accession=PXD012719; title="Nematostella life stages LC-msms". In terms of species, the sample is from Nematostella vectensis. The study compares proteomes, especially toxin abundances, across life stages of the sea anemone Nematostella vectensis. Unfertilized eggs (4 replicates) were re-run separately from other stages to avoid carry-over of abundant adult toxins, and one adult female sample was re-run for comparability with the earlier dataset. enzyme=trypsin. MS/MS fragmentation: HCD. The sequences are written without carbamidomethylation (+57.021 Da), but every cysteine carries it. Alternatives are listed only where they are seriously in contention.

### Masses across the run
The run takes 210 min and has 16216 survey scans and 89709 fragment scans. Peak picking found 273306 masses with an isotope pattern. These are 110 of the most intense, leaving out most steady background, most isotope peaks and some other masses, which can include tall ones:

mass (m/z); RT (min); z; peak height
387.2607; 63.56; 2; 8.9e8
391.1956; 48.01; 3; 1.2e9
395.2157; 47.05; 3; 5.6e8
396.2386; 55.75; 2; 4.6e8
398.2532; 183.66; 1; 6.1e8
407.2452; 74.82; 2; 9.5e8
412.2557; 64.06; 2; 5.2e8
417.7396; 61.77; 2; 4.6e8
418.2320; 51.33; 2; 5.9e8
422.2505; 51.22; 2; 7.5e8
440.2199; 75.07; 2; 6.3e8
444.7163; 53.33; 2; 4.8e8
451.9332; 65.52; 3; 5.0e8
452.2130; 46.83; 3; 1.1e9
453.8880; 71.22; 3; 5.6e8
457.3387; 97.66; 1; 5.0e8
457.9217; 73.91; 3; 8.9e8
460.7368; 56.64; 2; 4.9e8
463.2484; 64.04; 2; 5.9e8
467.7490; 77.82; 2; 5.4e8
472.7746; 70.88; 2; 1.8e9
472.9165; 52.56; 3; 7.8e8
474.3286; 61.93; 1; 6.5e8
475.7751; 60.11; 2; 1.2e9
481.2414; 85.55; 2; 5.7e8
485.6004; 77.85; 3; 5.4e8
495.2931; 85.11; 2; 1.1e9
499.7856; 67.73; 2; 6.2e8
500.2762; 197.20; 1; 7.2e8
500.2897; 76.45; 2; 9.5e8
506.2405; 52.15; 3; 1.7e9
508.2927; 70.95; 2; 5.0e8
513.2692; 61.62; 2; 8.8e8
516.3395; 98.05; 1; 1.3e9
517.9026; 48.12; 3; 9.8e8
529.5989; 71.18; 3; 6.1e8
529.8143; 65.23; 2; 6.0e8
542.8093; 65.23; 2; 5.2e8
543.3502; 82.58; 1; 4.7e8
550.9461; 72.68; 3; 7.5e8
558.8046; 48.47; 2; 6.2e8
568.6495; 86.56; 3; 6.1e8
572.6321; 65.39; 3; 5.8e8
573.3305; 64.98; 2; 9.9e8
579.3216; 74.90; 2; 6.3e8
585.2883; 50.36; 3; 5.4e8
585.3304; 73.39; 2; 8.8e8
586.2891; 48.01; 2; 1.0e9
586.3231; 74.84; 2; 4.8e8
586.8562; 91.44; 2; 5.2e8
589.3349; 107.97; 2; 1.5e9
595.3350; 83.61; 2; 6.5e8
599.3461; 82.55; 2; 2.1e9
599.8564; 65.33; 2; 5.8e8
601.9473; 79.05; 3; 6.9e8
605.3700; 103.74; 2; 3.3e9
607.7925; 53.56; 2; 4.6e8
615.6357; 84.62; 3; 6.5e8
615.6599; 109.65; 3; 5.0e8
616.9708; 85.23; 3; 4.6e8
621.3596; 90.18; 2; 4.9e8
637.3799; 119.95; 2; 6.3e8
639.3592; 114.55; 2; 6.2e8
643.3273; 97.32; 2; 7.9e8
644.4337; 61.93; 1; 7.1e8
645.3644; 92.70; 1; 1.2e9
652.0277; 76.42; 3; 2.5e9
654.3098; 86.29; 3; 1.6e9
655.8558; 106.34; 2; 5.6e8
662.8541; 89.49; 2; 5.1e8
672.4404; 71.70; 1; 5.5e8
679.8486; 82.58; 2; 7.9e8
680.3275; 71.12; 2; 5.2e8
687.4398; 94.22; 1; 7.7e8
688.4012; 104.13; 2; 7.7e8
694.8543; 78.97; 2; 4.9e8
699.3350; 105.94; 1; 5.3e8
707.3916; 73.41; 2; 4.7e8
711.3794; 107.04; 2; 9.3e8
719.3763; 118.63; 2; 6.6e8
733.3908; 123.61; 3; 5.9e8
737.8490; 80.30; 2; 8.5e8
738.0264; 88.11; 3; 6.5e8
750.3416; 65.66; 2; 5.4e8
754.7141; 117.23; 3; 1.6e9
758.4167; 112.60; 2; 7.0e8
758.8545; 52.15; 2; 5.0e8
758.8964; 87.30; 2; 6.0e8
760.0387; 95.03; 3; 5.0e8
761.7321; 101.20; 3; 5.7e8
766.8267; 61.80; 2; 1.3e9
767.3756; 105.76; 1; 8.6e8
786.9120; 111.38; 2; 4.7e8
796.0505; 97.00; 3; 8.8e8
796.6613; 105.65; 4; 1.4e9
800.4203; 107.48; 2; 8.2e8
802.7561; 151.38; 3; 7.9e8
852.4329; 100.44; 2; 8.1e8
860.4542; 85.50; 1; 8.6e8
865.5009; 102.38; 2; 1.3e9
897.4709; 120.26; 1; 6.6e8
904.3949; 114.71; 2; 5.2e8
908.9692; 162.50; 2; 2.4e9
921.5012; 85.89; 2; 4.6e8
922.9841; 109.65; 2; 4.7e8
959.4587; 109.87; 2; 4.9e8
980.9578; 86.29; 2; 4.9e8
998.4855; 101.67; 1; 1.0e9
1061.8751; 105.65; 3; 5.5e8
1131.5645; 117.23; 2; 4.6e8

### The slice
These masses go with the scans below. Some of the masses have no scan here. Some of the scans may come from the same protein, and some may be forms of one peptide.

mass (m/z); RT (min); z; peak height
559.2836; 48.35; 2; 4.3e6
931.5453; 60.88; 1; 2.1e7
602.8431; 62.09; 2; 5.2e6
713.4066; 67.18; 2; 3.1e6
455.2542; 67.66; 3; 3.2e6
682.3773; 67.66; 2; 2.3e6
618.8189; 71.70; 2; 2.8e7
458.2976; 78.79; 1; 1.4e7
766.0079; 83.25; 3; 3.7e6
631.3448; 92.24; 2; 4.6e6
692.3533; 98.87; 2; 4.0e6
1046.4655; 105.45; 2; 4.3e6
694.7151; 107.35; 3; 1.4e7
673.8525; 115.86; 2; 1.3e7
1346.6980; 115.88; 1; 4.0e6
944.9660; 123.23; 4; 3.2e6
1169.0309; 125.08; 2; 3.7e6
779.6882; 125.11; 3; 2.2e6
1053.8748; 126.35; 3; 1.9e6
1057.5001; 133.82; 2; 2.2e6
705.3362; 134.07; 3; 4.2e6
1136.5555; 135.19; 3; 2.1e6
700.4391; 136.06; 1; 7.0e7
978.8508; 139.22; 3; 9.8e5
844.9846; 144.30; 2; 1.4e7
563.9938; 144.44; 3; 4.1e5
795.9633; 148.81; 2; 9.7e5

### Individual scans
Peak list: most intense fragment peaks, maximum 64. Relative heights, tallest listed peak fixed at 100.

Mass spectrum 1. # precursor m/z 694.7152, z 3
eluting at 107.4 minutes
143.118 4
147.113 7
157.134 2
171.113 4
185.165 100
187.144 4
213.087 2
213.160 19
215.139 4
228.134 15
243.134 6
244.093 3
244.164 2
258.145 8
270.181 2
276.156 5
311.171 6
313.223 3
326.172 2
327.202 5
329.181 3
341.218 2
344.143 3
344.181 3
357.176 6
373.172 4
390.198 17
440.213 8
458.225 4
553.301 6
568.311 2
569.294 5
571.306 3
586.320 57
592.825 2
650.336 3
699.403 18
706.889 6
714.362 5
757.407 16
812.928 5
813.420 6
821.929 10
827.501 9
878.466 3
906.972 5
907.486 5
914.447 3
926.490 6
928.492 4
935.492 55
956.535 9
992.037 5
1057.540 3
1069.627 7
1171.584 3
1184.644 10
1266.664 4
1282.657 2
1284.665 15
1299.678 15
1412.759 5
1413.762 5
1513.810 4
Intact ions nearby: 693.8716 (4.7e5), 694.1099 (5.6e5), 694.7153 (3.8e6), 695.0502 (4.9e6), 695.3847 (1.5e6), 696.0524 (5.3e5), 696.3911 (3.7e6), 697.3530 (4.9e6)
Ion assignments:
y1 147.11
y2 276.16
y3 390.20
y5 586.32
y6 699.40
y7 827.50
y8 956.54
y9 1069.63
y10 1184.64
y10++ 592.83
y11 1299.68
y11++ 650.34
y12 1412.76
y12++ 706.89
y13 1513.81
y13++ 757.41
y14++ 821.93
y15++ 878.47
y16++ 906.97
y17++ 935.49
y18++ 992.04
b2 213.16
b3 270.18
b4 327.20
y2-H2O 258.15
y3-NH3 373.17
y5-H2O 568.31
y5-NH3 569.29
y11-NH3 1282.66
y14-H2O++ 812.93
y14-NH3++ 813.42
y17-H2O++ 926.49
a2 185.17
internal IG-CO 143.12
internal IG 171.11
internal TL-CO 187.14
internal TL 215.14
internal IGG 228.13
internal LE 243.13
internal NE 244.09
internal PVN 311.17
internal LET-H2O 326.17
internal IGGL 341.22
internal LDD 344.14
internal LET 344.18
internal GGLE 357.18
internal PVNE 440.21
y12 isotope 1413.76
Ranked matches:
* VIGGLETLDDLEKLPVNEK	very strong

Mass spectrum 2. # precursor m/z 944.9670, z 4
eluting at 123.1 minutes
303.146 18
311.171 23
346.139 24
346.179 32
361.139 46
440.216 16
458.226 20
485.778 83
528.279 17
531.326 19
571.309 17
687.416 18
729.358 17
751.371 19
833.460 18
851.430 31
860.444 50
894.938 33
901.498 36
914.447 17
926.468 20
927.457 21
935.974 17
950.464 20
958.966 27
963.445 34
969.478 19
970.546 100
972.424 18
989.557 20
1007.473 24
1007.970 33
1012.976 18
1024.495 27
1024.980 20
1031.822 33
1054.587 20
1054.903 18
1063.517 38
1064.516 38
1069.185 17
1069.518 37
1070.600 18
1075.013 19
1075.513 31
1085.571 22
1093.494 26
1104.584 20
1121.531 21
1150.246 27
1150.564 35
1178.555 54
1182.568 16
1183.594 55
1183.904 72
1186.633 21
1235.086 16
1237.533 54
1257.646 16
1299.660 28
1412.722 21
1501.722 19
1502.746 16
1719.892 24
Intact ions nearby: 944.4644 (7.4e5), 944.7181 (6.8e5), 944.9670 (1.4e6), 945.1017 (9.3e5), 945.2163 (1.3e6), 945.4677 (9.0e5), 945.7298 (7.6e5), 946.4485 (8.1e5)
Ion assignments:
y4 531.33
y6 687.42
y8 970.55
y8++ 485.78
y9 1085.57
y10 1186.63
y11 1257.65
y13 1501.72
y13++ 751.37
y15++ 851.43
y16++ 894.94
y17++ 958.97
y18++ 1024.50
y19++ 1075.01
y21++ 1182.57
y28+++ 1069.19
y31+++ 1183.59
b4 458.23
b5 571.31
b11 1299.66
b12 1412.72
y17-NH3++ 950.46
b3-H2O 311.17
b4-H2O 440.22
y28+++ isotope 1069.52
y19++ isotope 1075.51
Ranked matches:
* NLTEILSQRDEISQTMQSSLDEATDPWGVKVER isolated at M+1	very strong

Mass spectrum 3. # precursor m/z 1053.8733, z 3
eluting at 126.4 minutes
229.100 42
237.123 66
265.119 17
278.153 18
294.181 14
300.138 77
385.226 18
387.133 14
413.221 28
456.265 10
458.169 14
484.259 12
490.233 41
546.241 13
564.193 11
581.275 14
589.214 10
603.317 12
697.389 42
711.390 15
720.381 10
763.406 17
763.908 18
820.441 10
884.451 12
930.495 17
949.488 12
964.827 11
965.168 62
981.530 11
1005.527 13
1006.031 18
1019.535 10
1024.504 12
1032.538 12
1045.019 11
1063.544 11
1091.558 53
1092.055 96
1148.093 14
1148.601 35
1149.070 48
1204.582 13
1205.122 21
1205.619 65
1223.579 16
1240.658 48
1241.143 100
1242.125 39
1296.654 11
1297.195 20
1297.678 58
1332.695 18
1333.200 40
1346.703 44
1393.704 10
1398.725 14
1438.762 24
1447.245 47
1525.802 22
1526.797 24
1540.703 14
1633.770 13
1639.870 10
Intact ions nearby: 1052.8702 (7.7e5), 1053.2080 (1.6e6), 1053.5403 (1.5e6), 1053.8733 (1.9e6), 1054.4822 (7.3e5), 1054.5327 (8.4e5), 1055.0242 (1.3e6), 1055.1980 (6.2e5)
Ion assignments:
y2 294.18
y8 930.50
y11 1240.66
y13 1438.76
y14 1525.80
y14++ 763.41
y16++ 884.45
y18++ 1005.53
y20++ 1091.56
y21++ 1148.09
y22++ 1205.62
y23++ 1241.14
y24++ 1297.68
y25++ 1333.20
y26++ 1398.73
y27++ 1447.25
y27+++ 965.17
b2 265.12
b5-H2O 546.24
a2 237.12
internal PMA 300.14
internal PMAI 413.22
internal PMAIA 484.26
y14++ isotope 763.91
y18++ isotope 1006.03
y20++ isotope 1092.06
y21++ isotope 1148.60
y14 isotope 1526.80
Ranked matches:
* TYPMAIAN(+0.98)LGDLEEISPTPGRPPAEELFK isolated at M+2	moderate
* TYPMAIANLGDLEEISPTPGRPPAEELFK isolated at M+3	very weak
The extra dalton could be deamidation or an isotope peak.

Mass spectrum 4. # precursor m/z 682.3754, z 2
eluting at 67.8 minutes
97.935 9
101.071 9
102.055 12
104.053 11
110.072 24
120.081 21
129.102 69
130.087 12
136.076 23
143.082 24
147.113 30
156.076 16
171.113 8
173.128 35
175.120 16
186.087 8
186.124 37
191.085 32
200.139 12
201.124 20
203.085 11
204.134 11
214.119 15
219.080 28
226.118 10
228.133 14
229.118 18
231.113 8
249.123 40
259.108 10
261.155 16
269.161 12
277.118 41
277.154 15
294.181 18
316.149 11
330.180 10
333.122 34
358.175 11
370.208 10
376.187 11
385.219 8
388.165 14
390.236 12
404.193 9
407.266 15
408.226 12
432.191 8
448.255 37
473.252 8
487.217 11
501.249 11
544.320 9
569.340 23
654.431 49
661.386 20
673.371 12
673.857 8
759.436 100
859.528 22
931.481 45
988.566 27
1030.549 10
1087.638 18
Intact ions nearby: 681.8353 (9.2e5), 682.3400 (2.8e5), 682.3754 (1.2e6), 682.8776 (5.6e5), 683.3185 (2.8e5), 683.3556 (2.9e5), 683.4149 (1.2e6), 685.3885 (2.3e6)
Ion assignments:
y1 147.11
y6 661.39
y8 859.53
y9 988.57
y10 1087.64
y10++ 544.32
b2 277.12
b3 376.19
y1-H2O 129.10
y1-NH3 130.09
b2-H2O 259.11
b3-H2O 358.18
b4-H2O 487.22
a1 102.06
a2 249.12
prec-H2O++ 673.37
prec-NH3++ 673.86
internal VSE 316.15
Imm-F 120.08
Ranked matches:
* EFVEVVSEGIKK	strong

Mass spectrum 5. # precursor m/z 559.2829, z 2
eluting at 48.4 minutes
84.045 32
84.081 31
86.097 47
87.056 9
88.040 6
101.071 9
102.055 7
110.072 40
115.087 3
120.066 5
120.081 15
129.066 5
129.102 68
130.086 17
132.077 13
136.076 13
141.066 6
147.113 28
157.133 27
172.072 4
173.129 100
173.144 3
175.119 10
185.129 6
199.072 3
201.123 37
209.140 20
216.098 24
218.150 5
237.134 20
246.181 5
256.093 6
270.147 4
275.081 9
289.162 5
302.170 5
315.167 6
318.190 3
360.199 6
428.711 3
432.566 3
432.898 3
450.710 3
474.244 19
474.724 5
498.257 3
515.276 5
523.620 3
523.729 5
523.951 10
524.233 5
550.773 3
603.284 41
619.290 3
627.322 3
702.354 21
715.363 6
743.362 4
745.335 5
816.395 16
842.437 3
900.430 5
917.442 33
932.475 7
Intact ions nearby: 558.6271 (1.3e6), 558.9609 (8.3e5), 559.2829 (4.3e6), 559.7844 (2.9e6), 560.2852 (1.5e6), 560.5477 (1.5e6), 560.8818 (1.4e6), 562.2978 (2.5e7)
Ion assignments:
y1 175.12
y2 289.16
y3 360.20
y4 474.24
y5 603.28
y6 702.35
y7 816.40
y8 917.44
b2 201.12
b3 302.17
y8-NH3++ 450.71
b5-NH3 498.26
a2 173.13
prec-NH3++ 550.77
internal TN 216.10
internal TNV 315.17
Imm-E-H2O 84.05
Imm-L/I 86.10
Imm-N 87.06
Imm-E 102.06
Ranked matches:
* SITNVENANR	very strong

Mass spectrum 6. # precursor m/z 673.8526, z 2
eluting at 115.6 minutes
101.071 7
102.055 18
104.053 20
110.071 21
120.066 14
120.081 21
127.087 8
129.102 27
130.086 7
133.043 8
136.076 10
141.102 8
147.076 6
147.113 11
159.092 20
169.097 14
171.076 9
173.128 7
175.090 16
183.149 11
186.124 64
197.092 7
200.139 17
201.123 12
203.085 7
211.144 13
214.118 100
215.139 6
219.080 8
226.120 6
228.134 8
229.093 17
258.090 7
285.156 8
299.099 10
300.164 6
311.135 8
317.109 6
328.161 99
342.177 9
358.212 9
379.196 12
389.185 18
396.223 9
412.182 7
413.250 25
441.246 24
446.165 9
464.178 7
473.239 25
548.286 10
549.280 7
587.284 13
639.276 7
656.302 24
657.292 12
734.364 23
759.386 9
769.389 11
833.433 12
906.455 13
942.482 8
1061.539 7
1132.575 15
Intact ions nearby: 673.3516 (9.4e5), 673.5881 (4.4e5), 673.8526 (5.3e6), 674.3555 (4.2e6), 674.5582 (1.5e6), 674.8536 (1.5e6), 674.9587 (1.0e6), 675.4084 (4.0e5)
Ion assignments:
y1 147.11
y5 548.29
y6 734.36
y7 833.43
y9 1061.54
y10 1132.58
b2 214.12
b3 285.16
y1-H2O 129.10
y1-NH3 130.09
y2-H2O 200.14
y2-NH3 201.12
b2-NH3 197.09
a2 186.12
Imm-C(cam) 133.04
Imm-W 159.09
Ranked matches:
* NVADLVWGCLAK isolated at M+1	very strong

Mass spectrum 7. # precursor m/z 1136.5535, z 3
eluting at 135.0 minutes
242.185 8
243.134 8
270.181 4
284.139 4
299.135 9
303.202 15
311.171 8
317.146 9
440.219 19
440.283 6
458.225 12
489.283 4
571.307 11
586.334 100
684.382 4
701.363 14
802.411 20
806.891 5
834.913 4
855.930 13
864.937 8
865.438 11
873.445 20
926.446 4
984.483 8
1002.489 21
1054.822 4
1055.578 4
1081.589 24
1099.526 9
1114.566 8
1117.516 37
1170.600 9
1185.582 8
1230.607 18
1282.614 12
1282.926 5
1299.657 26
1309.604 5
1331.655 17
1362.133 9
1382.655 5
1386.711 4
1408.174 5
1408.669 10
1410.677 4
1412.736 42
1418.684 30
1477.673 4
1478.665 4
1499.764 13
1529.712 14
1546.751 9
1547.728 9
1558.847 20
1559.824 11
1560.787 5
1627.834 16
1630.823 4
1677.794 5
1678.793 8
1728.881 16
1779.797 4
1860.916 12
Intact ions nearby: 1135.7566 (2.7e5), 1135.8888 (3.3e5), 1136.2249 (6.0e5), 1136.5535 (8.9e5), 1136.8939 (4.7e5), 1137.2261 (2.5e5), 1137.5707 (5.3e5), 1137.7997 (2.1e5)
Ion assignments:
y3 303.20
y4 489.28
y5 586.33
y6 701.36
y7 802.41
y8 873.45
y9 1002.49
y10 1117.52
y11 1230.61
b4 458.23
b5 571.31
b6 684.38
b9 1055.58
b10 1170.60
b11 1299.66
b12 1412.74
b13 1499.76
b14 1627.83
b15 1728.88
b15++ 864.94
y9-H2O 984.48
b3-H2O 311.17
b4-H2O 440.22
b11-NH3 1282.61
b15-H2O++ 855.93
internal EI 243.13
internal PW 284.14
internal SQT-H2O 299.14
internal SQT 317.15
b15++ isotope 865.44
Ranked matches:
* NLTEILSQRDEISQTM(+15.99)QSSLDEATDPWGVK	very strong

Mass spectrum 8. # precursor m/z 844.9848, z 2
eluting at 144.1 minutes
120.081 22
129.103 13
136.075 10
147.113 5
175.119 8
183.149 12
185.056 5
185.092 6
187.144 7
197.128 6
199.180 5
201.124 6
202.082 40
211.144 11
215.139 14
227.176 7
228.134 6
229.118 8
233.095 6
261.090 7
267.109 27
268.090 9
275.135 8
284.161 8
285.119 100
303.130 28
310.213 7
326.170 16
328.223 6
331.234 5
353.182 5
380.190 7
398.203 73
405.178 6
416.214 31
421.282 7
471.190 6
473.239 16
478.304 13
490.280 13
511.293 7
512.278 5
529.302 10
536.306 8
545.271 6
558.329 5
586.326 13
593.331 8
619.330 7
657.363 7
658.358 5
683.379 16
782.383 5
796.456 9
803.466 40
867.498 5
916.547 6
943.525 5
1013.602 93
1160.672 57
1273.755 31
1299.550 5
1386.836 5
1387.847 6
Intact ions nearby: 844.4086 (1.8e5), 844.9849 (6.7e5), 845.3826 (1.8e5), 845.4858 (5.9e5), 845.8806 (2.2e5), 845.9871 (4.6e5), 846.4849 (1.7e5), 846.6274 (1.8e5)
Ion assignments:
y1 147.11
y3 331.23
y4 478.30
y5 593.33
y7 803.47
y8 916.55
y9 1013.60
y10 1160.67
y11 1273.76
y12 1386.84
b2 202.08
b3 303.13
b4 416.21
b5 529.30
y1-H2O 129.10
y2-NH3 201.12
b2-NH3 185.06
b3-H2O 285.12
b4-H2O 398.20
b5-H2O 511.29
b6-H2O 658.36
a3 275.14
internal PL-CO 183.15
internal TI-CO 187.14
internal TI-H2O 197.13
internal II-CO 199.18
internal PL 211.14
internal TI 215.14
internal II 227.18
internal ID 229.12
internal TII-H2O 310.21
internal PID 326.17
internal TII 328.22
internal PLPI 421.28
internal PIDF 473.24
internal PLPID 536.31
internal PIDFI 586.33
internal PIDFIA 657.36
internal PLPIDF 683.38
Imm-F 120.08
y12 isotope 1387.85
Ranked matches:
* NSTIIFPLPIDFIAK	very strong

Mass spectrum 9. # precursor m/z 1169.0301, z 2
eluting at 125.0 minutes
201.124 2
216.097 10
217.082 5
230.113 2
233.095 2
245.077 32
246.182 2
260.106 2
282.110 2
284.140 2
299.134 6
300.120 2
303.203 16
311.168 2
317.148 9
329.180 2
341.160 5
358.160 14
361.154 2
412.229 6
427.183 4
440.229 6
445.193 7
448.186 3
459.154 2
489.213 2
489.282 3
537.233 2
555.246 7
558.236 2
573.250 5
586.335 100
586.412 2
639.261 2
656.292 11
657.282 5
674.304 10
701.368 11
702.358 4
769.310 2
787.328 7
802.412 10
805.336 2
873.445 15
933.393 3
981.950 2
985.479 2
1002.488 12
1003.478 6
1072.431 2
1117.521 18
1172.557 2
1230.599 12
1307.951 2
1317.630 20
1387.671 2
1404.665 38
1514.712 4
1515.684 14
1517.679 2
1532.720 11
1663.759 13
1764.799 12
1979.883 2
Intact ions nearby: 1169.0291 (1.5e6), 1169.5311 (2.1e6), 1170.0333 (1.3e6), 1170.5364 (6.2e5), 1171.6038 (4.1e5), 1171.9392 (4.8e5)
Against scan 7, this peptide measures about 1070.59 Da lighter. The peaks in common include that scan's y4, y5, y6, y7, y8, y9, y10 and y11.
Ion assignments:
y2 246.18
y3 303.20
y4 489.28
y5 586.34
y6 701.37
y7 802.41
y8 873.45
y9 1002.49
y10 1117.52
y11 1230.60
y12 1317.63
y13 1404.67
y14 1532.72
y15 1663.76
y16 1764.80
y18 1979.88
b2 245.08
b3 358.16
b4 445.19
b5 573.25
b6 674.30
b7 805.34
b8 933.39
y14-H2O 1514.71
y14-NH3 1515.68
y18-NH3++ 981.95
b4-H2O 427.18
b5-H2O 555.25
b6-H2O 656.29
b7-H2O 787.33
a2 217.08
internal IS 201.12
internal SQ 216.10
internal QT 230.11
internal TM 233.10
internal MQ 260.11
internal PW 284.14
internal SQT-H2O 299.13
internal ISQ-H2O 311.17
internal SQT 317.15
internal ISQ 329.18
internal PWG 341.16
internal QTM 361.15
internal PWGV 440.23
internal SQTM 448.19
internal QTMQ 489.21
Ranked matches:
* DEISQTMQSSLDEATDPWGVK	very strong

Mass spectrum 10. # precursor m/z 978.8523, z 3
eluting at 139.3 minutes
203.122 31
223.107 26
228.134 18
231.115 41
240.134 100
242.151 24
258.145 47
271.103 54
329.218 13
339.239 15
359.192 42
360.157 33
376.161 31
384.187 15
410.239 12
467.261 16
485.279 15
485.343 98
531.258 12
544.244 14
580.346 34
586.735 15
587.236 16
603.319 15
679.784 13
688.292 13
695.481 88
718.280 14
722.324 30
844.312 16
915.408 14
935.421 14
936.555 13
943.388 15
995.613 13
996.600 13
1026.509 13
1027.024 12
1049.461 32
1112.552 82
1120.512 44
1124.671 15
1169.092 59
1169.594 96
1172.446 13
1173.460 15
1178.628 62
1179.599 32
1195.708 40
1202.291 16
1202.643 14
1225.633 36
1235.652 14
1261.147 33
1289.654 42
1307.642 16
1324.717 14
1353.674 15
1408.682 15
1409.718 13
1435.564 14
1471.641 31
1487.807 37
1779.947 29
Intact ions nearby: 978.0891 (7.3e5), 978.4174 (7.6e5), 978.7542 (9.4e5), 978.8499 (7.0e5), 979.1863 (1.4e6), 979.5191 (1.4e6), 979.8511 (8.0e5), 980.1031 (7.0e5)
Ion assignments:
y4 485.34
y6 695.48
y9 995.61
y10 1124.67
y11 1195.71
y13 1487.81
y18++ 1026.51
y20++ 1112.55
y21++ 1169.09
y22++ 1225.63
y23++ 1261.15
y24++ 1289.65
b3 258.15
b6 485.28
b3-H2O 240.13
b6-H2O 467.26
b7-H2O 580.35
internal VGA 228.13
internal GAL 242.15
internal PLK 339.24
y21++ isotope 1169.59
Ranked matches:
* GSLVGALIGDCLGSFYEAESNVPIPLKK	strong

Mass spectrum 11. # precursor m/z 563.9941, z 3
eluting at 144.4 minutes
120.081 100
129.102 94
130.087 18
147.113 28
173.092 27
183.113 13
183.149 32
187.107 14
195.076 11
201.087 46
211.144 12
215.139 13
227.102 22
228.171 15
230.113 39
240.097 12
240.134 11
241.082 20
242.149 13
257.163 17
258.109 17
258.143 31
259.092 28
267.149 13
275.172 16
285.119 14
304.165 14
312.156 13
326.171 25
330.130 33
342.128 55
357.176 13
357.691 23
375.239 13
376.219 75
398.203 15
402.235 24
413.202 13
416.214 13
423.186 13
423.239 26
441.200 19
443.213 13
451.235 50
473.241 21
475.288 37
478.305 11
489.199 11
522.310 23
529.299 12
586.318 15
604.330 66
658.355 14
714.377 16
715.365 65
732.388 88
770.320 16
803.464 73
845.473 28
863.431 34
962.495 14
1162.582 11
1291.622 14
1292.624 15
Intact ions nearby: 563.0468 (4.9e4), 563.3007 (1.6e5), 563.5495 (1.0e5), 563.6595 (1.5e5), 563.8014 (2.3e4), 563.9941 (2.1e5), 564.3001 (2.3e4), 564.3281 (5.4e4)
Ion assignments:
y1 147.11
y4 478.31
y7 803.46
y7++ 402.24
b4 416.21
b5 529.30
y1-H2O 129.10
y1-NH3 130.09
b3-H2O 285.12
b4-H2O 398.20
b6-H2O 658.36
Imm-F 120.08
Ranked matches:
* NSTIIFPLPIDFIAK isolated at M+1	strong

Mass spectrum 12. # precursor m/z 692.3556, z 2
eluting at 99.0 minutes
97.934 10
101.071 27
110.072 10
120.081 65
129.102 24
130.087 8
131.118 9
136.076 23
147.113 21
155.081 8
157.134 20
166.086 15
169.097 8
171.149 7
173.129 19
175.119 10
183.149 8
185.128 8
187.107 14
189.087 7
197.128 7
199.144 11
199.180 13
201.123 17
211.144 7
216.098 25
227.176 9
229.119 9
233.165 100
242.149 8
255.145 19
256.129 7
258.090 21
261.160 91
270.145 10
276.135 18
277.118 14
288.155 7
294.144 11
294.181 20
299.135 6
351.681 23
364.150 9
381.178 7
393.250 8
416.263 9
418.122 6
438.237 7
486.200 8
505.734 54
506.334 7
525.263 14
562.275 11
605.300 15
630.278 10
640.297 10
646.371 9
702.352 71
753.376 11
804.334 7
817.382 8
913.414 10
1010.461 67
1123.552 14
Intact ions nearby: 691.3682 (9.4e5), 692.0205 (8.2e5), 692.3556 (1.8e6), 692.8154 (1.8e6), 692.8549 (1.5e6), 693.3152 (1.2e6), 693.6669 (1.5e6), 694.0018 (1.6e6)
Ion assignments:
y1 147.11
y3 438.24
y4 525.26
y5 640.30
y6 753.38
y7 913.41
y8 1010.46
y8++ 505.73
y9 1123.55
y9++ 562.28
b2 261.16
y1-H2O 129.10
y1-NH3 130.09
a2 233.17
internal LP-CO 183.15
internal IL-CO 199.18
internal ID-CO 201.12
internal LP 211.14
internal IL 227.18
internal ID 229.12
internal PC 258.09
internal PCID 486.20
Imm-Q 101.07
Imm-F 120.08
Imm-Y 136.08
Ranked matches:
* FILPCIDSYQK	very strong

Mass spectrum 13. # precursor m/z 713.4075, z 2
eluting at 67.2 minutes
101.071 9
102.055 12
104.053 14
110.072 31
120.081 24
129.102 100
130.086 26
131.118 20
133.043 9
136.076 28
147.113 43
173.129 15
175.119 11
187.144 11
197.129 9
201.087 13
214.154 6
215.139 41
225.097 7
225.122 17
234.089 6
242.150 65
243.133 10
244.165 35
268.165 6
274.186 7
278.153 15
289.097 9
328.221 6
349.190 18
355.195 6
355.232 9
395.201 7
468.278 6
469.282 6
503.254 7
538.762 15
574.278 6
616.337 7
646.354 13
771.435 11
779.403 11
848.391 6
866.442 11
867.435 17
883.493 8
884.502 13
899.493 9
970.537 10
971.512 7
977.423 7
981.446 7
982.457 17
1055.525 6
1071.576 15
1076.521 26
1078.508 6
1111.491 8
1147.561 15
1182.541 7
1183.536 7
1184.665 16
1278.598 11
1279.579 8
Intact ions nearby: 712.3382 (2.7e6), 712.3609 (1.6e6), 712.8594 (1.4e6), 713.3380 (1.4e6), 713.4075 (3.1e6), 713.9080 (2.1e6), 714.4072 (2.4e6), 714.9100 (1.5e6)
Ion assignments:
y1 147.11
y2 244.17
y7 771.44
y8 899.49
y9 970.54
y10 1071.58
y11 1184.67
b2 242.15
b3 355.23
y1-H2O 129.10
y1-NH3 130.09
b2-NH3 225.12
a2 214.15
Imm-Q 101.07
Ranked matches:
* LQLTAQSQVNVPK	very strong

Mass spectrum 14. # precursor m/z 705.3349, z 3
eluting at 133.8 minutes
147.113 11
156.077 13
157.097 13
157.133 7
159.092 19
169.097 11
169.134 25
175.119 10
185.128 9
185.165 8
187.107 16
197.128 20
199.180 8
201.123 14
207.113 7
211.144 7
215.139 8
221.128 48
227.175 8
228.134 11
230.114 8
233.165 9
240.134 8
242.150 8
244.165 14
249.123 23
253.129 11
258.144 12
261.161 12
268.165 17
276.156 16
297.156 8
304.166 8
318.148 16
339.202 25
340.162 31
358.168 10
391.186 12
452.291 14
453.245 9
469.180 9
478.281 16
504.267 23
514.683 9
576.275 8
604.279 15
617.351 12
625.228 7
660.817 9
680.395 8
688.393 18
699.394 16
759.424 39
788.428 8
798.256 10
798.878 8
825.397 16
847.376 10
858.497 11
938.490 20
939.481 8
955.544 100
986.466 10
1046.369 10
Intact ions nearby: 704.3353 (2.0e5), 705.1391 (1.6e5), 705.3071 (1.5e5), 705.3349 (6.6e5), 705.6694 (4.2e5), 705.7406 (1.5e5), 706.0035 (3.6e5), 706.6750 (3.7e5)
Ion assignments:
y1 147.11
y2 276.16
y3 391.19
y4 504.27
y5 617.35
y6 688.39
y7 759.42
y8 858.50
y9 955.54
y9++ 478.28
y14++ 825.40
b2 249.12
b5 625.23
b8 1046.37
y2-H2O 258.14
a2 221.13
internal VAA 242.15
internal PVA 268.17
internal PVAA 339.20
Ranked matches:
* TFTDCFNCLPVAAILDEK	very strong

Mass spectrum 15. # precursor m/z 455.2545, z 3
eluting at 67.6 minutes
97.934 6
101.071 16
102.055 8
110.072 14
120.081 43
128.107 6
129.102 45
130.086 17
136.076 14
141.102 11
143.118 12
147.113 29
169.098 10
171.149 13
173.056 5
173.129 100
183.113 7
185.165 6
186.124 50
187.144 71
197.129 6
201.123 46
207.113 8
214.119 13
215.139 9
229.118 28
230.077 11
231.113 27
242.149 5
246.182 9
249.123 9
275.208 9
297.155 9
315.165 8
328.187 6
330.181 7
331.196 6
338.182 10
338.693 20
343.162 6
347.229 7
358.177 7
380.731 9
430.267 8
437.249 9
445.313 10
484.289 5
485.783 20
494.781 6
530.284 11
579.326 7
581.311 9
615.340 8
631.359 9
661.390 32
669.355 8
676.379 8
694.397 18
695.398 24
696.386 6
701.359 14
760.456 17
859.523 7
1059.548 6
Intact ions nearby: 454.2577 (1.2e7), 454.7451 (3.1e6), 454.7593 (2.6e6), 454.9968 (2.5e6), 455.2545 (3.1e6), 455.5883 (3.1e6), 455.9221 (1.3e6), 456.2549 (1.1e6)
Same neutral mass as scan 4, at another charge and at about the same time. Shared peaks include that scan's y1, y6 and y8.
Ion assignments:
y1 147.11
y2 275.21
y4 445.31
y6 661.39
y6++ 331.20
y7 760.46
y7++ 380.73
y8 859.52
y8++ 430.27
y9++ 494.78
y1-H2O 129.10
y1-NH3 130.09
y9-H2O++ 485.78
b3-H2O 358.18
a1 102.06
a2 249.12
internal VEV 328.19
Imm-F 120.08
Ranked matches:
* EFVEVVSEGIKK	very strong

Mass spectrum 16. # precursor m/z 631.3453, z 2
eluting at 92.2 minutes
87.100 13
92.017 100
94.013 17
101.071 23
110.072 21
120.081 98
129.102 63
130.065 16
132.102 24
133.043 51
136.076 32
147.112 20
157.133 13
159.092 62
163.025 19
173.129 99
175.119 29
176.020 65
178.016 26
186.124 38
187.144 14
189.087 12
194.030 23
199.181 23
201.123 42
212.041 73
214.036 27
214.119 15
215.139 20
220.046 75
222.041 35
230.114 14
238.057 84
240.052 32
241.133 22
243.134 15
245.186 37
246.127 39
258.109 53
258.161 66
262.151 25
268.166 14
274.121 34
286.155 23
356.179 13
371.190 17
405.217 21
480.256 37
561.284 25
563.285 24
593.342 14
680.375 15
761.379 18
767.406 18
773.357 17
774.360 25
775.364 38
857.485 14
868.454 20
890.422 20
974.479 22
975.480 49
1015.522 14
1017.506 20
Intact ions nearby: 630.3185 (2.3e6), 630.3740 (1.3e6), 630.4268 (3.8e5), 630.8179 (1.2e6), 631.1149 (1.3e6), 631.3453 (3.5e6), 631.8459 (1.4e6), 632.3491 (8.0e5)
Ion assignments:
y1 132.10
y2 245.19
y3 405.22
b2 186.12
b9 1017.51
Imm-Q 101.07
Imm-C(cam) 133.04
Ranked matches:
* GKQSLETICLL	weak

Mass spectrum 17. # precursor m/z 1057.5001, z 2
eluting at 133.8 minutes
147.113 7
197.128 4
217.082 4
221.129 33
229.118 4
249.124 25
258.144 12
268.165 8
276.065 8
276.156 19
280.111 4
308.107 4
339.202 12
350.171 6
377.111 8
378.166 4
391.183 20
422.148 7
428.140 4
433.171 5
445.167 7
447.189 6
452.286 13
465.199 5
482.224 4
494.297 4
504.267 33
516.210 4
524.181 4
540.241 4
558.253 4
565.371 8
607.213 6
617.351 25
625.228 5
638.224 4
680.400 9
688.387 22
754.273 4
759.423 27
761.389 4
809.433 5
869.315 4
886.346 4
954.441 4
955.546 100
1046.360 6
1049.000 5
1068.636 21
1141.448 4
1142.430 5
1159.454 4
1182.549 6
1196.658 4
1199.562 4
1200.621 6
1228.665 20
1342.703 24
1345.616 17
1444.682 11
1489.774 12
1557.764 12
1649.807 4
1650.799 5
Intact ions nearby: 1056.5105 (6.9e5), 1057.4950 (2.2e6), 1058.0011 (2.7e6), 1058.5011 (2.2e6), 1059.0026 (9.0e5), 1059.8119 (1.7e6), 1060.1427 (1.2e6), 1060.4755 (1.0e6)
The same neutral mass as scan 14, at another charge and at about the same time. Recurring here: that scan's y1, y2, y3, y4, y5, y6, y7 and y9.
Ion assignments:
y1 147.11
y2 276.16
y3 391.18
y4 504.27
y5 617.35
y6 688.39
y7 759.42
y9 955.55
y10 1068.64
y11 1228.67
y12 1342.70
y13 1489.77
y14 1649.81
b2 249.12
b3 350.17
b4 465.20
b5 625.23
b7 886.35
b9 1159.45
y2-H2O 258.14
b4-H2O 447.19
b5-H2O 607.21
b7-NH3 869.32
b9-H2O 1141.45
b9-NH3 1142.43
a2 221.13
internal PV 197.13
internal TD 217.08
internal LD 229.12
internal PVA 268.17
internal DC 276.07
internal CF-CO 280.11
internal CF 308.11
internal PVAA 339.20
internal TDC 377.11
internal CFN 422.15
internal PVAAI 452.29
internal FTDC 524.18
internal PVAAIL 565.37
y14 isotope 1650.80
Ranked matches:
* TFTDCFNCLPVAAILDEK	very strong

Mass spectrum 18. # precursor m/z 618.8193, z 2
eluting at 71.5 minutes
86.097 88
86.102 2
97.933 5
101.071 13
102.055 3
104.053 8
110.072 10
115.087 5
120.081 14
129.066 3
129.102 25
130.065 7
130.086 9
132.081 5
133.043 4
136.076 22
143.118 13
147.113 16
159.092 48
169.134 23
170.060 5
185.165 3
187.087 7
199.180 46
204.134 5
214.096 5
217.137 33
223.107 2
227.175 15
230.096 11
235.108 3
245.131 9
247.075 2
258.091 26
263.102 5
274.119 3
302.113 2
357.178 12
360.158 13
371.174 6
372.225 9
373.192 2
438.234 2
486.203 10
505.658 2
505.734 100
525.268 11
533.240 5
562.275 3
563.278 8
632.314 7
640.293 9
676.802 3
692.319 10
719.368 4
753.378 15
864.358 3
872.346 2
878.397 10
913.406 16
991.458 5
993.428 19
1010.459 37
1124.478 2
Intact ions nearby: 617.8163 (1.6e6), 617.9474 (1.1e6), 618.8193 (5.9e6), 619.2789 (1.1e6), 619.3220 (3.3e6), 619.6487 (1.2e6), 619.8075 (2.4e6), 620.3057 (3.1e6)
Relative to scan 12, the neutral mass is about 147.07 Da lighter. The peaks in common include scan 12's y3, y4, y5, y6, y7, y8, y8++ and y9++.
Ion assignments:
y1 147.11
y3 438.23
y4 525.27
y5 640.29
y6 753.38
y7 913.41
y8 1010.46
y8++ 505.73
y9++ 562.28
b2 227.18
y1-H2O 129.10
y1-NH3 130.09
y8-NH3 993.43
a2 199.18
internal PC-CO 230.10
internal PC 258.09
internal LPC 371.17
internal PCID 486.20
Imm-L/I 86.10
Imm-Q 101.07
Imm-C(cam) 133.04
Imm-Y 136.08
Ranked matches:
* ILPCIDSYQK	very strong

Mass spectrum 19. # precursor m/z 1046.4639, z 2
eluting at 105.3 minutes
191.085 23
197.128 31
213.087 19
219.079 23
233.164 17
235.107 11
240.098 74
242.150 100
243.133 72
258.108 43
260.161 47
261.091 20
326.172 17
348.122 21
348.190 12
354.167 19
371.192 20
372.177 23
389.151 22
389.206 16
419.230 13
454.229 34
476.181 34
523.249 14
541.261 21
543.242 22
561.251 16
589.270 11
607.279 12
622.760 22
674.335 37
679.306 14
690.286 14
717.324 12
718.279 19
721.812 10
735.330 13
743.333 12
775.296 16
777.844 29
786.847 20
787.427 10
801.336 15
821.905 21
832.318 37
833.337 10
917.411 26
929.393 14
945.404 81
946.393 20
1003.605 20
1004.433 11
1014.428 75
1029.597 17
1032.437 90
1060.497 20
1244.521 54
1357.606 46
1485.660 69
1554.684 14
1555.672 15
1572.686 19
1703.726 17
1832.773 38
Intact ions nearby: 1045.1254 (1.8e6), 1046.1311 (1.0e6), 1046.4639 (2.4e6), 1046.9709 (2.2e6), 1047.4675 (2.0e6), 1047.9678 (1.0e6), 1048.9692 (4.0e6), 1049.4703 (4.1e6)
Ion assignments:
y2 260.16
y3 389.21
y5 607.28
y6 735.33
y9 1060.50
b5 718.28
b6 775.30
b7 832.32
b8 945.40
b9 1032.44
b11 1244.52
b11++ 622.76
b12 1357.61
b12++ 679.31
b13 1485.66
b13++ 743.33
b14 1572.69
b14++ 786.85
b15 1703.73
b16 1832.77
y2-H2O 242.15
y2-NH3 243.13
y3-H2O 371.19
y3-NH3 372.18
y5-H2O 589.27
y6-H2O 717.32
b9-H2O 1014.43
b14-H2O 1554.68
b14-NH3 1555.67
b14-H2O++ 777.84
a2 233.16
a5 690.29
a8 917.41
internal SM-CO 191.09
internal PD 213.09
internal SM 219.08
internal EQ-H2O 240.10
internal EQ 258.11
internal ME 261.09
internal PDL 326.17
internal SME 348.12
internal MEQ 389.15
internal PDLQ 454.23
internal QSME 476.18
internal PDLQS 541.26
Ranked matches:
* IFCCHGGLSPDLQSMEQI	very strong

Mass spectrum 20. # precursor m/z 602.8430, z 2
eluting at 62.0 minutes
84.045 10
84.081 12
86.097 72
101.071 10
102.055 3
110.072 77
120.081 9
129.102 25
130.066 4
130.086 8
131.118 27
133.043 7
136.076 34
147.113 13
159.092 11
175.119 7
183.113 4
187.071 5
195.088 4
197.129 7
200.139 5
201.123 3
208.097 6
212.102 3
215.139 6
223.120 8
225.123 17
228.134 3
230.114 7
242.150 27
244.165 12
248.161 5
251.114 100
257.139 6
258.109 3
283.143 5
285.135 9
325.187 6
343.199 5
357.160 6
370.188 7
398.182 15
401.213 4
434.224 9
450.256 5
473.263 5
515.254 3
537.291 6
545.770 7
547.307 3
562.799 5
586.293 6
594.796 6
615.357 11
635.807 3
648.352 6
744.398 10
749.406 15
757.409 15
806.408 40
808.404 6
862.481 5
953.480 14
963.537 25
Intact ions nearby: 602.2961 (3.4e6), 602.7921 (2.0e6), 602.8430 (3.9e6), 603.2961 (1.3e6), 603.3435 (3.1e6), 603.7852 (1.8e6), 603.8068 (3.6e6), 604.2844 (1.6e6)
Ion assignments:
y1 147.11
y4 434.22
y5 547.31
y6 648.35
y7 749.41
y8 862.48
y9 963.54
b2 242.15
b3 343.20
y1-H2O 129.10
y1-NH3 130.09
y9-H2O++ 473.26
y10-H2O++ 537.29
b2-NH3 225.12
b3-H2O 325.19
Imm-E-H2O 84.05
Imm-K-NH3 84.08
Imm-L/I 86.10
Imm-Q 101.07
Imm-E 102.06
Ranked matches:
* LQTLTTISAEK	very strong

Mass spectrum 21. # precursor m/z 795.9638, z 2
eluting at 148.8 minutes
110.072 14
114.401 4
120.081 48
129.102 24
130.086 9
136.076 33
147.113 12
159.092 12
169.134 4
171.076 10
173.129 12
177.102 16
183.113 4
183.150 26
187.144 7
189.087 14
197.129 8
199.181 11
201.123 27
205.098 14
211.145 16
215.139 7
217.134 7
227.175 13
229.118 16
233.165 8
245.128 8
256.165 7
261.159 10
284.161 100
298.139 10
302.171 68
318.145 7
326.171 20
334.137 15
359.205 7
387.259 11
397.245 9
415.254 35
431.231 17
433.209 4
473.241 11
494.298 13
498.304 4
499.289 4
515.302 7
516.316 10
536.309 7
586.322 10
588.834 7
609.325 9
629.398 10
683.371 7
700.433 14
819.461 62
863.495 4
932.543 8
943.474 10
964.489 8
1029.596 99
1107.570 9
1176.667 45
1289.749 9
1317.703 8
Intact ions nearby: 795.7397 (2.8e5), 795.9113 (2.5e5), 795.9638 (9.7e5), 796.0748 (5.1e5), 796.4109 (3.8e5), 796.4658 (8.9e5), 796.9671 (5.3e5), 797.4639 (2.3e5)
Ion assignments:
y1 147.11
y4 494.30
y5 609.33
y7 819.46
y8 932.54
y9 1029.60
y9++ 515.30
y10 1176.67
y10++ 588.83
y11 1289.75
b2 189.09
b3 302.17
b4 415.25
y1-H2O 129.10
y1-NH3 130.09
b2-H2O 171.08
b3-H2O 284.16
b4-H2O 397.25
a4 387.26
internal LS-CO 173.13
internal LS-H2O 183.11
internal PL-CO 183.15
internal TI-CO 187.14
internal TI-H2O 197.13
internal II-CO 199.18
internal LS 201.12
internal PL 211.15
internal TI 215.14
internal FP-CO 217.13
internal II 227.18
internal ID 229.12
internal IF-CO 233.17
internal FP 245.13
internal IF 261.16
internal PID 326.17
internal PIDF 473.24
internal PLPID 536.31
internal PIDFL 586.32
internal PLPIDF 683.37
Imm-F 120.08
Ranked matches:
* STIIFPLPIDFLSK	very strong

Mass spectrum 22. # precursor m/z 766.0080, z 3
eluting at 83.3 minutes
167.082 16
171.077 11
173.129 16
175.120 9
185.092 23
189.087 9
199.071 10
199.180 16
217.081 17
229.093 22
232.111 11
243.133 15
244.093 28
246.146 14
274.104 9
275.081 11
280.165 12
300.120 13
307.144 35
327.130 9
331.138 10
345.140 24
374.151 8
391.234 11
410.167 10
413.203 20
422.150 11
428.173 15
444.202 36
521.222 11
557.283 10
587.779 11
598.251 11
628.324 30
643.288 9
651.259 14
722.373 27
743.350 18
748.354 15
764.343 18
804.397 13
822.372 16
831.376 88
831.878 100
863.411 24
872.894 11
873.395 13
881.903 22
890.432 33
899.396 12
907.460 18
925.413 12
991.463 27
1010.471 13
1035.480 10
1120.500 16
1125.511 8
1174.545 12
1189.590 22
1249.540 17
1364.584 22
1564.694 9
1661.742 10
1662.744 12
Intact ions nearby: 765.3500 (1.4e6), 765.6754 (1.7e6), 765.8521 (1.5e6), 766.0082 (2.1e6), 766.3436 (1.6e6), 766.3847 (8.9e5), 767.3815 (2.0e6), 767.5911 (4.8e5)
Ion assignments:
y2 307.14
y3 444.20
y4 557.28
y5 628.32
y6 743.35
y7 890.43
y8 991.46
y9 1120.50
y10 1249.54
y11 1364.58
y13 1564.69
y14 1661.74
y14++ 831.38
y15++ 881.90
y16++ 925.41
b3 244.09
b4 345.14
y7-NH3 873.40
y14-H2O++ 822.37
y15-H2O++ 872.89
b4-H2O 327.13
b5-H2O 428.17
internal PS-H2O 167.08
internal TS-H2O 171.08
internal PS 185.09
internal TS 189.09
internal DT-H2O 199.07
internal DT 217.08
internal GDT 274.10
internal PSLD 413.20
y14++ isotope 831.88
y14 isotope 1662.74
Ranked matches:
* AGDTTSTPSLDEETFDALHCK isolated at M+1	very strong

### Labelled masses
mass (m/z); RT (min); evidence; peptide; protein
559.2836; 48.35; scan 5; SITNVENANR; a variant or close relative of Band 7 domain-containing protein (A7RZ15)
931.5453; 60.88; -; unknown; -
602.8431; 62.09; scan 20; LQTLTTISAEK; Band 7 domain-containing protein (A7RZ15)
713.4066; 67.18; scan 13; LQLTAQSQVNVPK; Menin (A7RZU9)
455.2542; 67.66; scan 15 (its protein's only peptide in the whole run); EFVEVVSEGIKK; Protein BRICK1 (A7S9Z3) (rests on one peptide)
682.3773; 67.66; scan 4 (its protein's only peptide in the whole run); EFVEVVSEGIKK; Protein BRICK1 (A7S9Z3) (rests on one peptide)
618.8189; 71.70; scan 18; ILPCIDSYQK; Band 7 domain-containing protein (A7RZ15)
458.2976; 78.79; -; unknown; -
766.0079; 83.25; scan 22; AGDTTSTPSLDEETFDALHCK isolated at M+1; Menin (A7RZU9)
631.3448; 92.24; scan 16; GKQSLETICLL (uncertain); Serine/threonine-protein phosphatase (A7RVJ0), if the peptide is right
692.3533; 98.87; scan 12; FILPCIDSYQK; Band 7 domain-containing protein (A7RZ15)
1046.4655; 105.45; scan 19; IFCCHGGLSPDLQSMEQI; Serine/threonine-protein phosphatase (A7RVJ0)
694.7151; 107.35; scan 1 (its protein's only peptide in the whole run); VIGGLETLDDLEKLPVNEK; Peptidyl-prolyl cis-trans isomerase (A7SBP4) (rests on one peptide)
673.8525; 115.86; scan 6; NVADLVWGCLAK isolated at M+1; Menin (A7RZU9)
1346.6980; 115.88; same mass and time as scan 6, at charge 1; NVADLVWGCLAK isolated at M+1; Menin (A7RZU9)
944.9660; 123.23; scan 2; NLTEILSQRDEISQTMQSSLDEATDPWGVKVER isolated at M+1; Band 7 domain-containing protein (A7RZ15)
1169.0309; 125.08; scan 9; DEISQTMQSSLDEATDPWGVK; Band 7 domain-containing protein (A7RZ15)
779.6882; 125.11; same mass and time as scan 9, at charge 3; DEISQTMQSSLDEATDPWGVK; Band 7 domain-containing protein (A7RZ15)
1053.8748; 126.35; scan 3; TYPMAIAN(+0.98)LGDLEEISPTPGRPPAEELFK isolated at M+2 (uncertain); Menin (A7RZU9)
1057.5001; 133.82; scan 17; TFTDCFNCLPVAAILDEK; Serine/threonine-protein phosphatase (A7RVJ0)
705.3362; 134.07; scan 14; TFTDCFNCLPVAAILDEK; Serine/threonine-protein phosphatase (A7RVJ0)
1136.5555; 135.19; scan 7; NLTEILSQRDEISQTM(+15.99)QSSLDEATDPWGVK; Band 7 domain-containing protein (A7RZ15)
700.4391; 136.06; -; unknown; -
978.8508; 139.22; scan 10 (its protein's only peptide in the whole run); GSLVGALIGDCLGSFYEAESNVPIPLKK; ADP-ribosylhydrolase ARH3 (A7RZN7) (rests on one peptide)
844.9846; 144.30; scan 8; NSTIIFPLPIDFIAK; a variant or close relative of Band 7 domain-containing protein (A7RZ15)
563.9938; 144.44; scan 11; NSTIIFPLPIDFIAK isolated at M+1; a variant or close relative of Band 7 domain-containing protein (A7RZ15)
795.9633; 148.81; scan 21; STIIFPLPIDFLSK; Band 7 domain-containing protein (A7RZ15)

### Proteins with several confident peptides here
- Scans 2, 5, 7, 8, 9, 11, 12, 18, 20 and 21: 9 peptides of Band 7 domain-containing protein (NEMVEDRAFT_v1g164373, A7RZ15) or of its close relatives.
- Scans 3, 6, 13 and 22: 4 peptides of Menin (NEMVEDRAFT_v1g241841, A7RZU9). These scans cover residues 49-69, 94-105, 250-278 and 471-483 of its 539 residues.
- Scans 14, 17 and 19: 2 peptides of Serine/threonine-protein phosphatase (NEMVEDRAFT_v1g240980, A7RVJ0). These scans cover residues 151-186 of its 328 residues. Scan 16 may belong here too.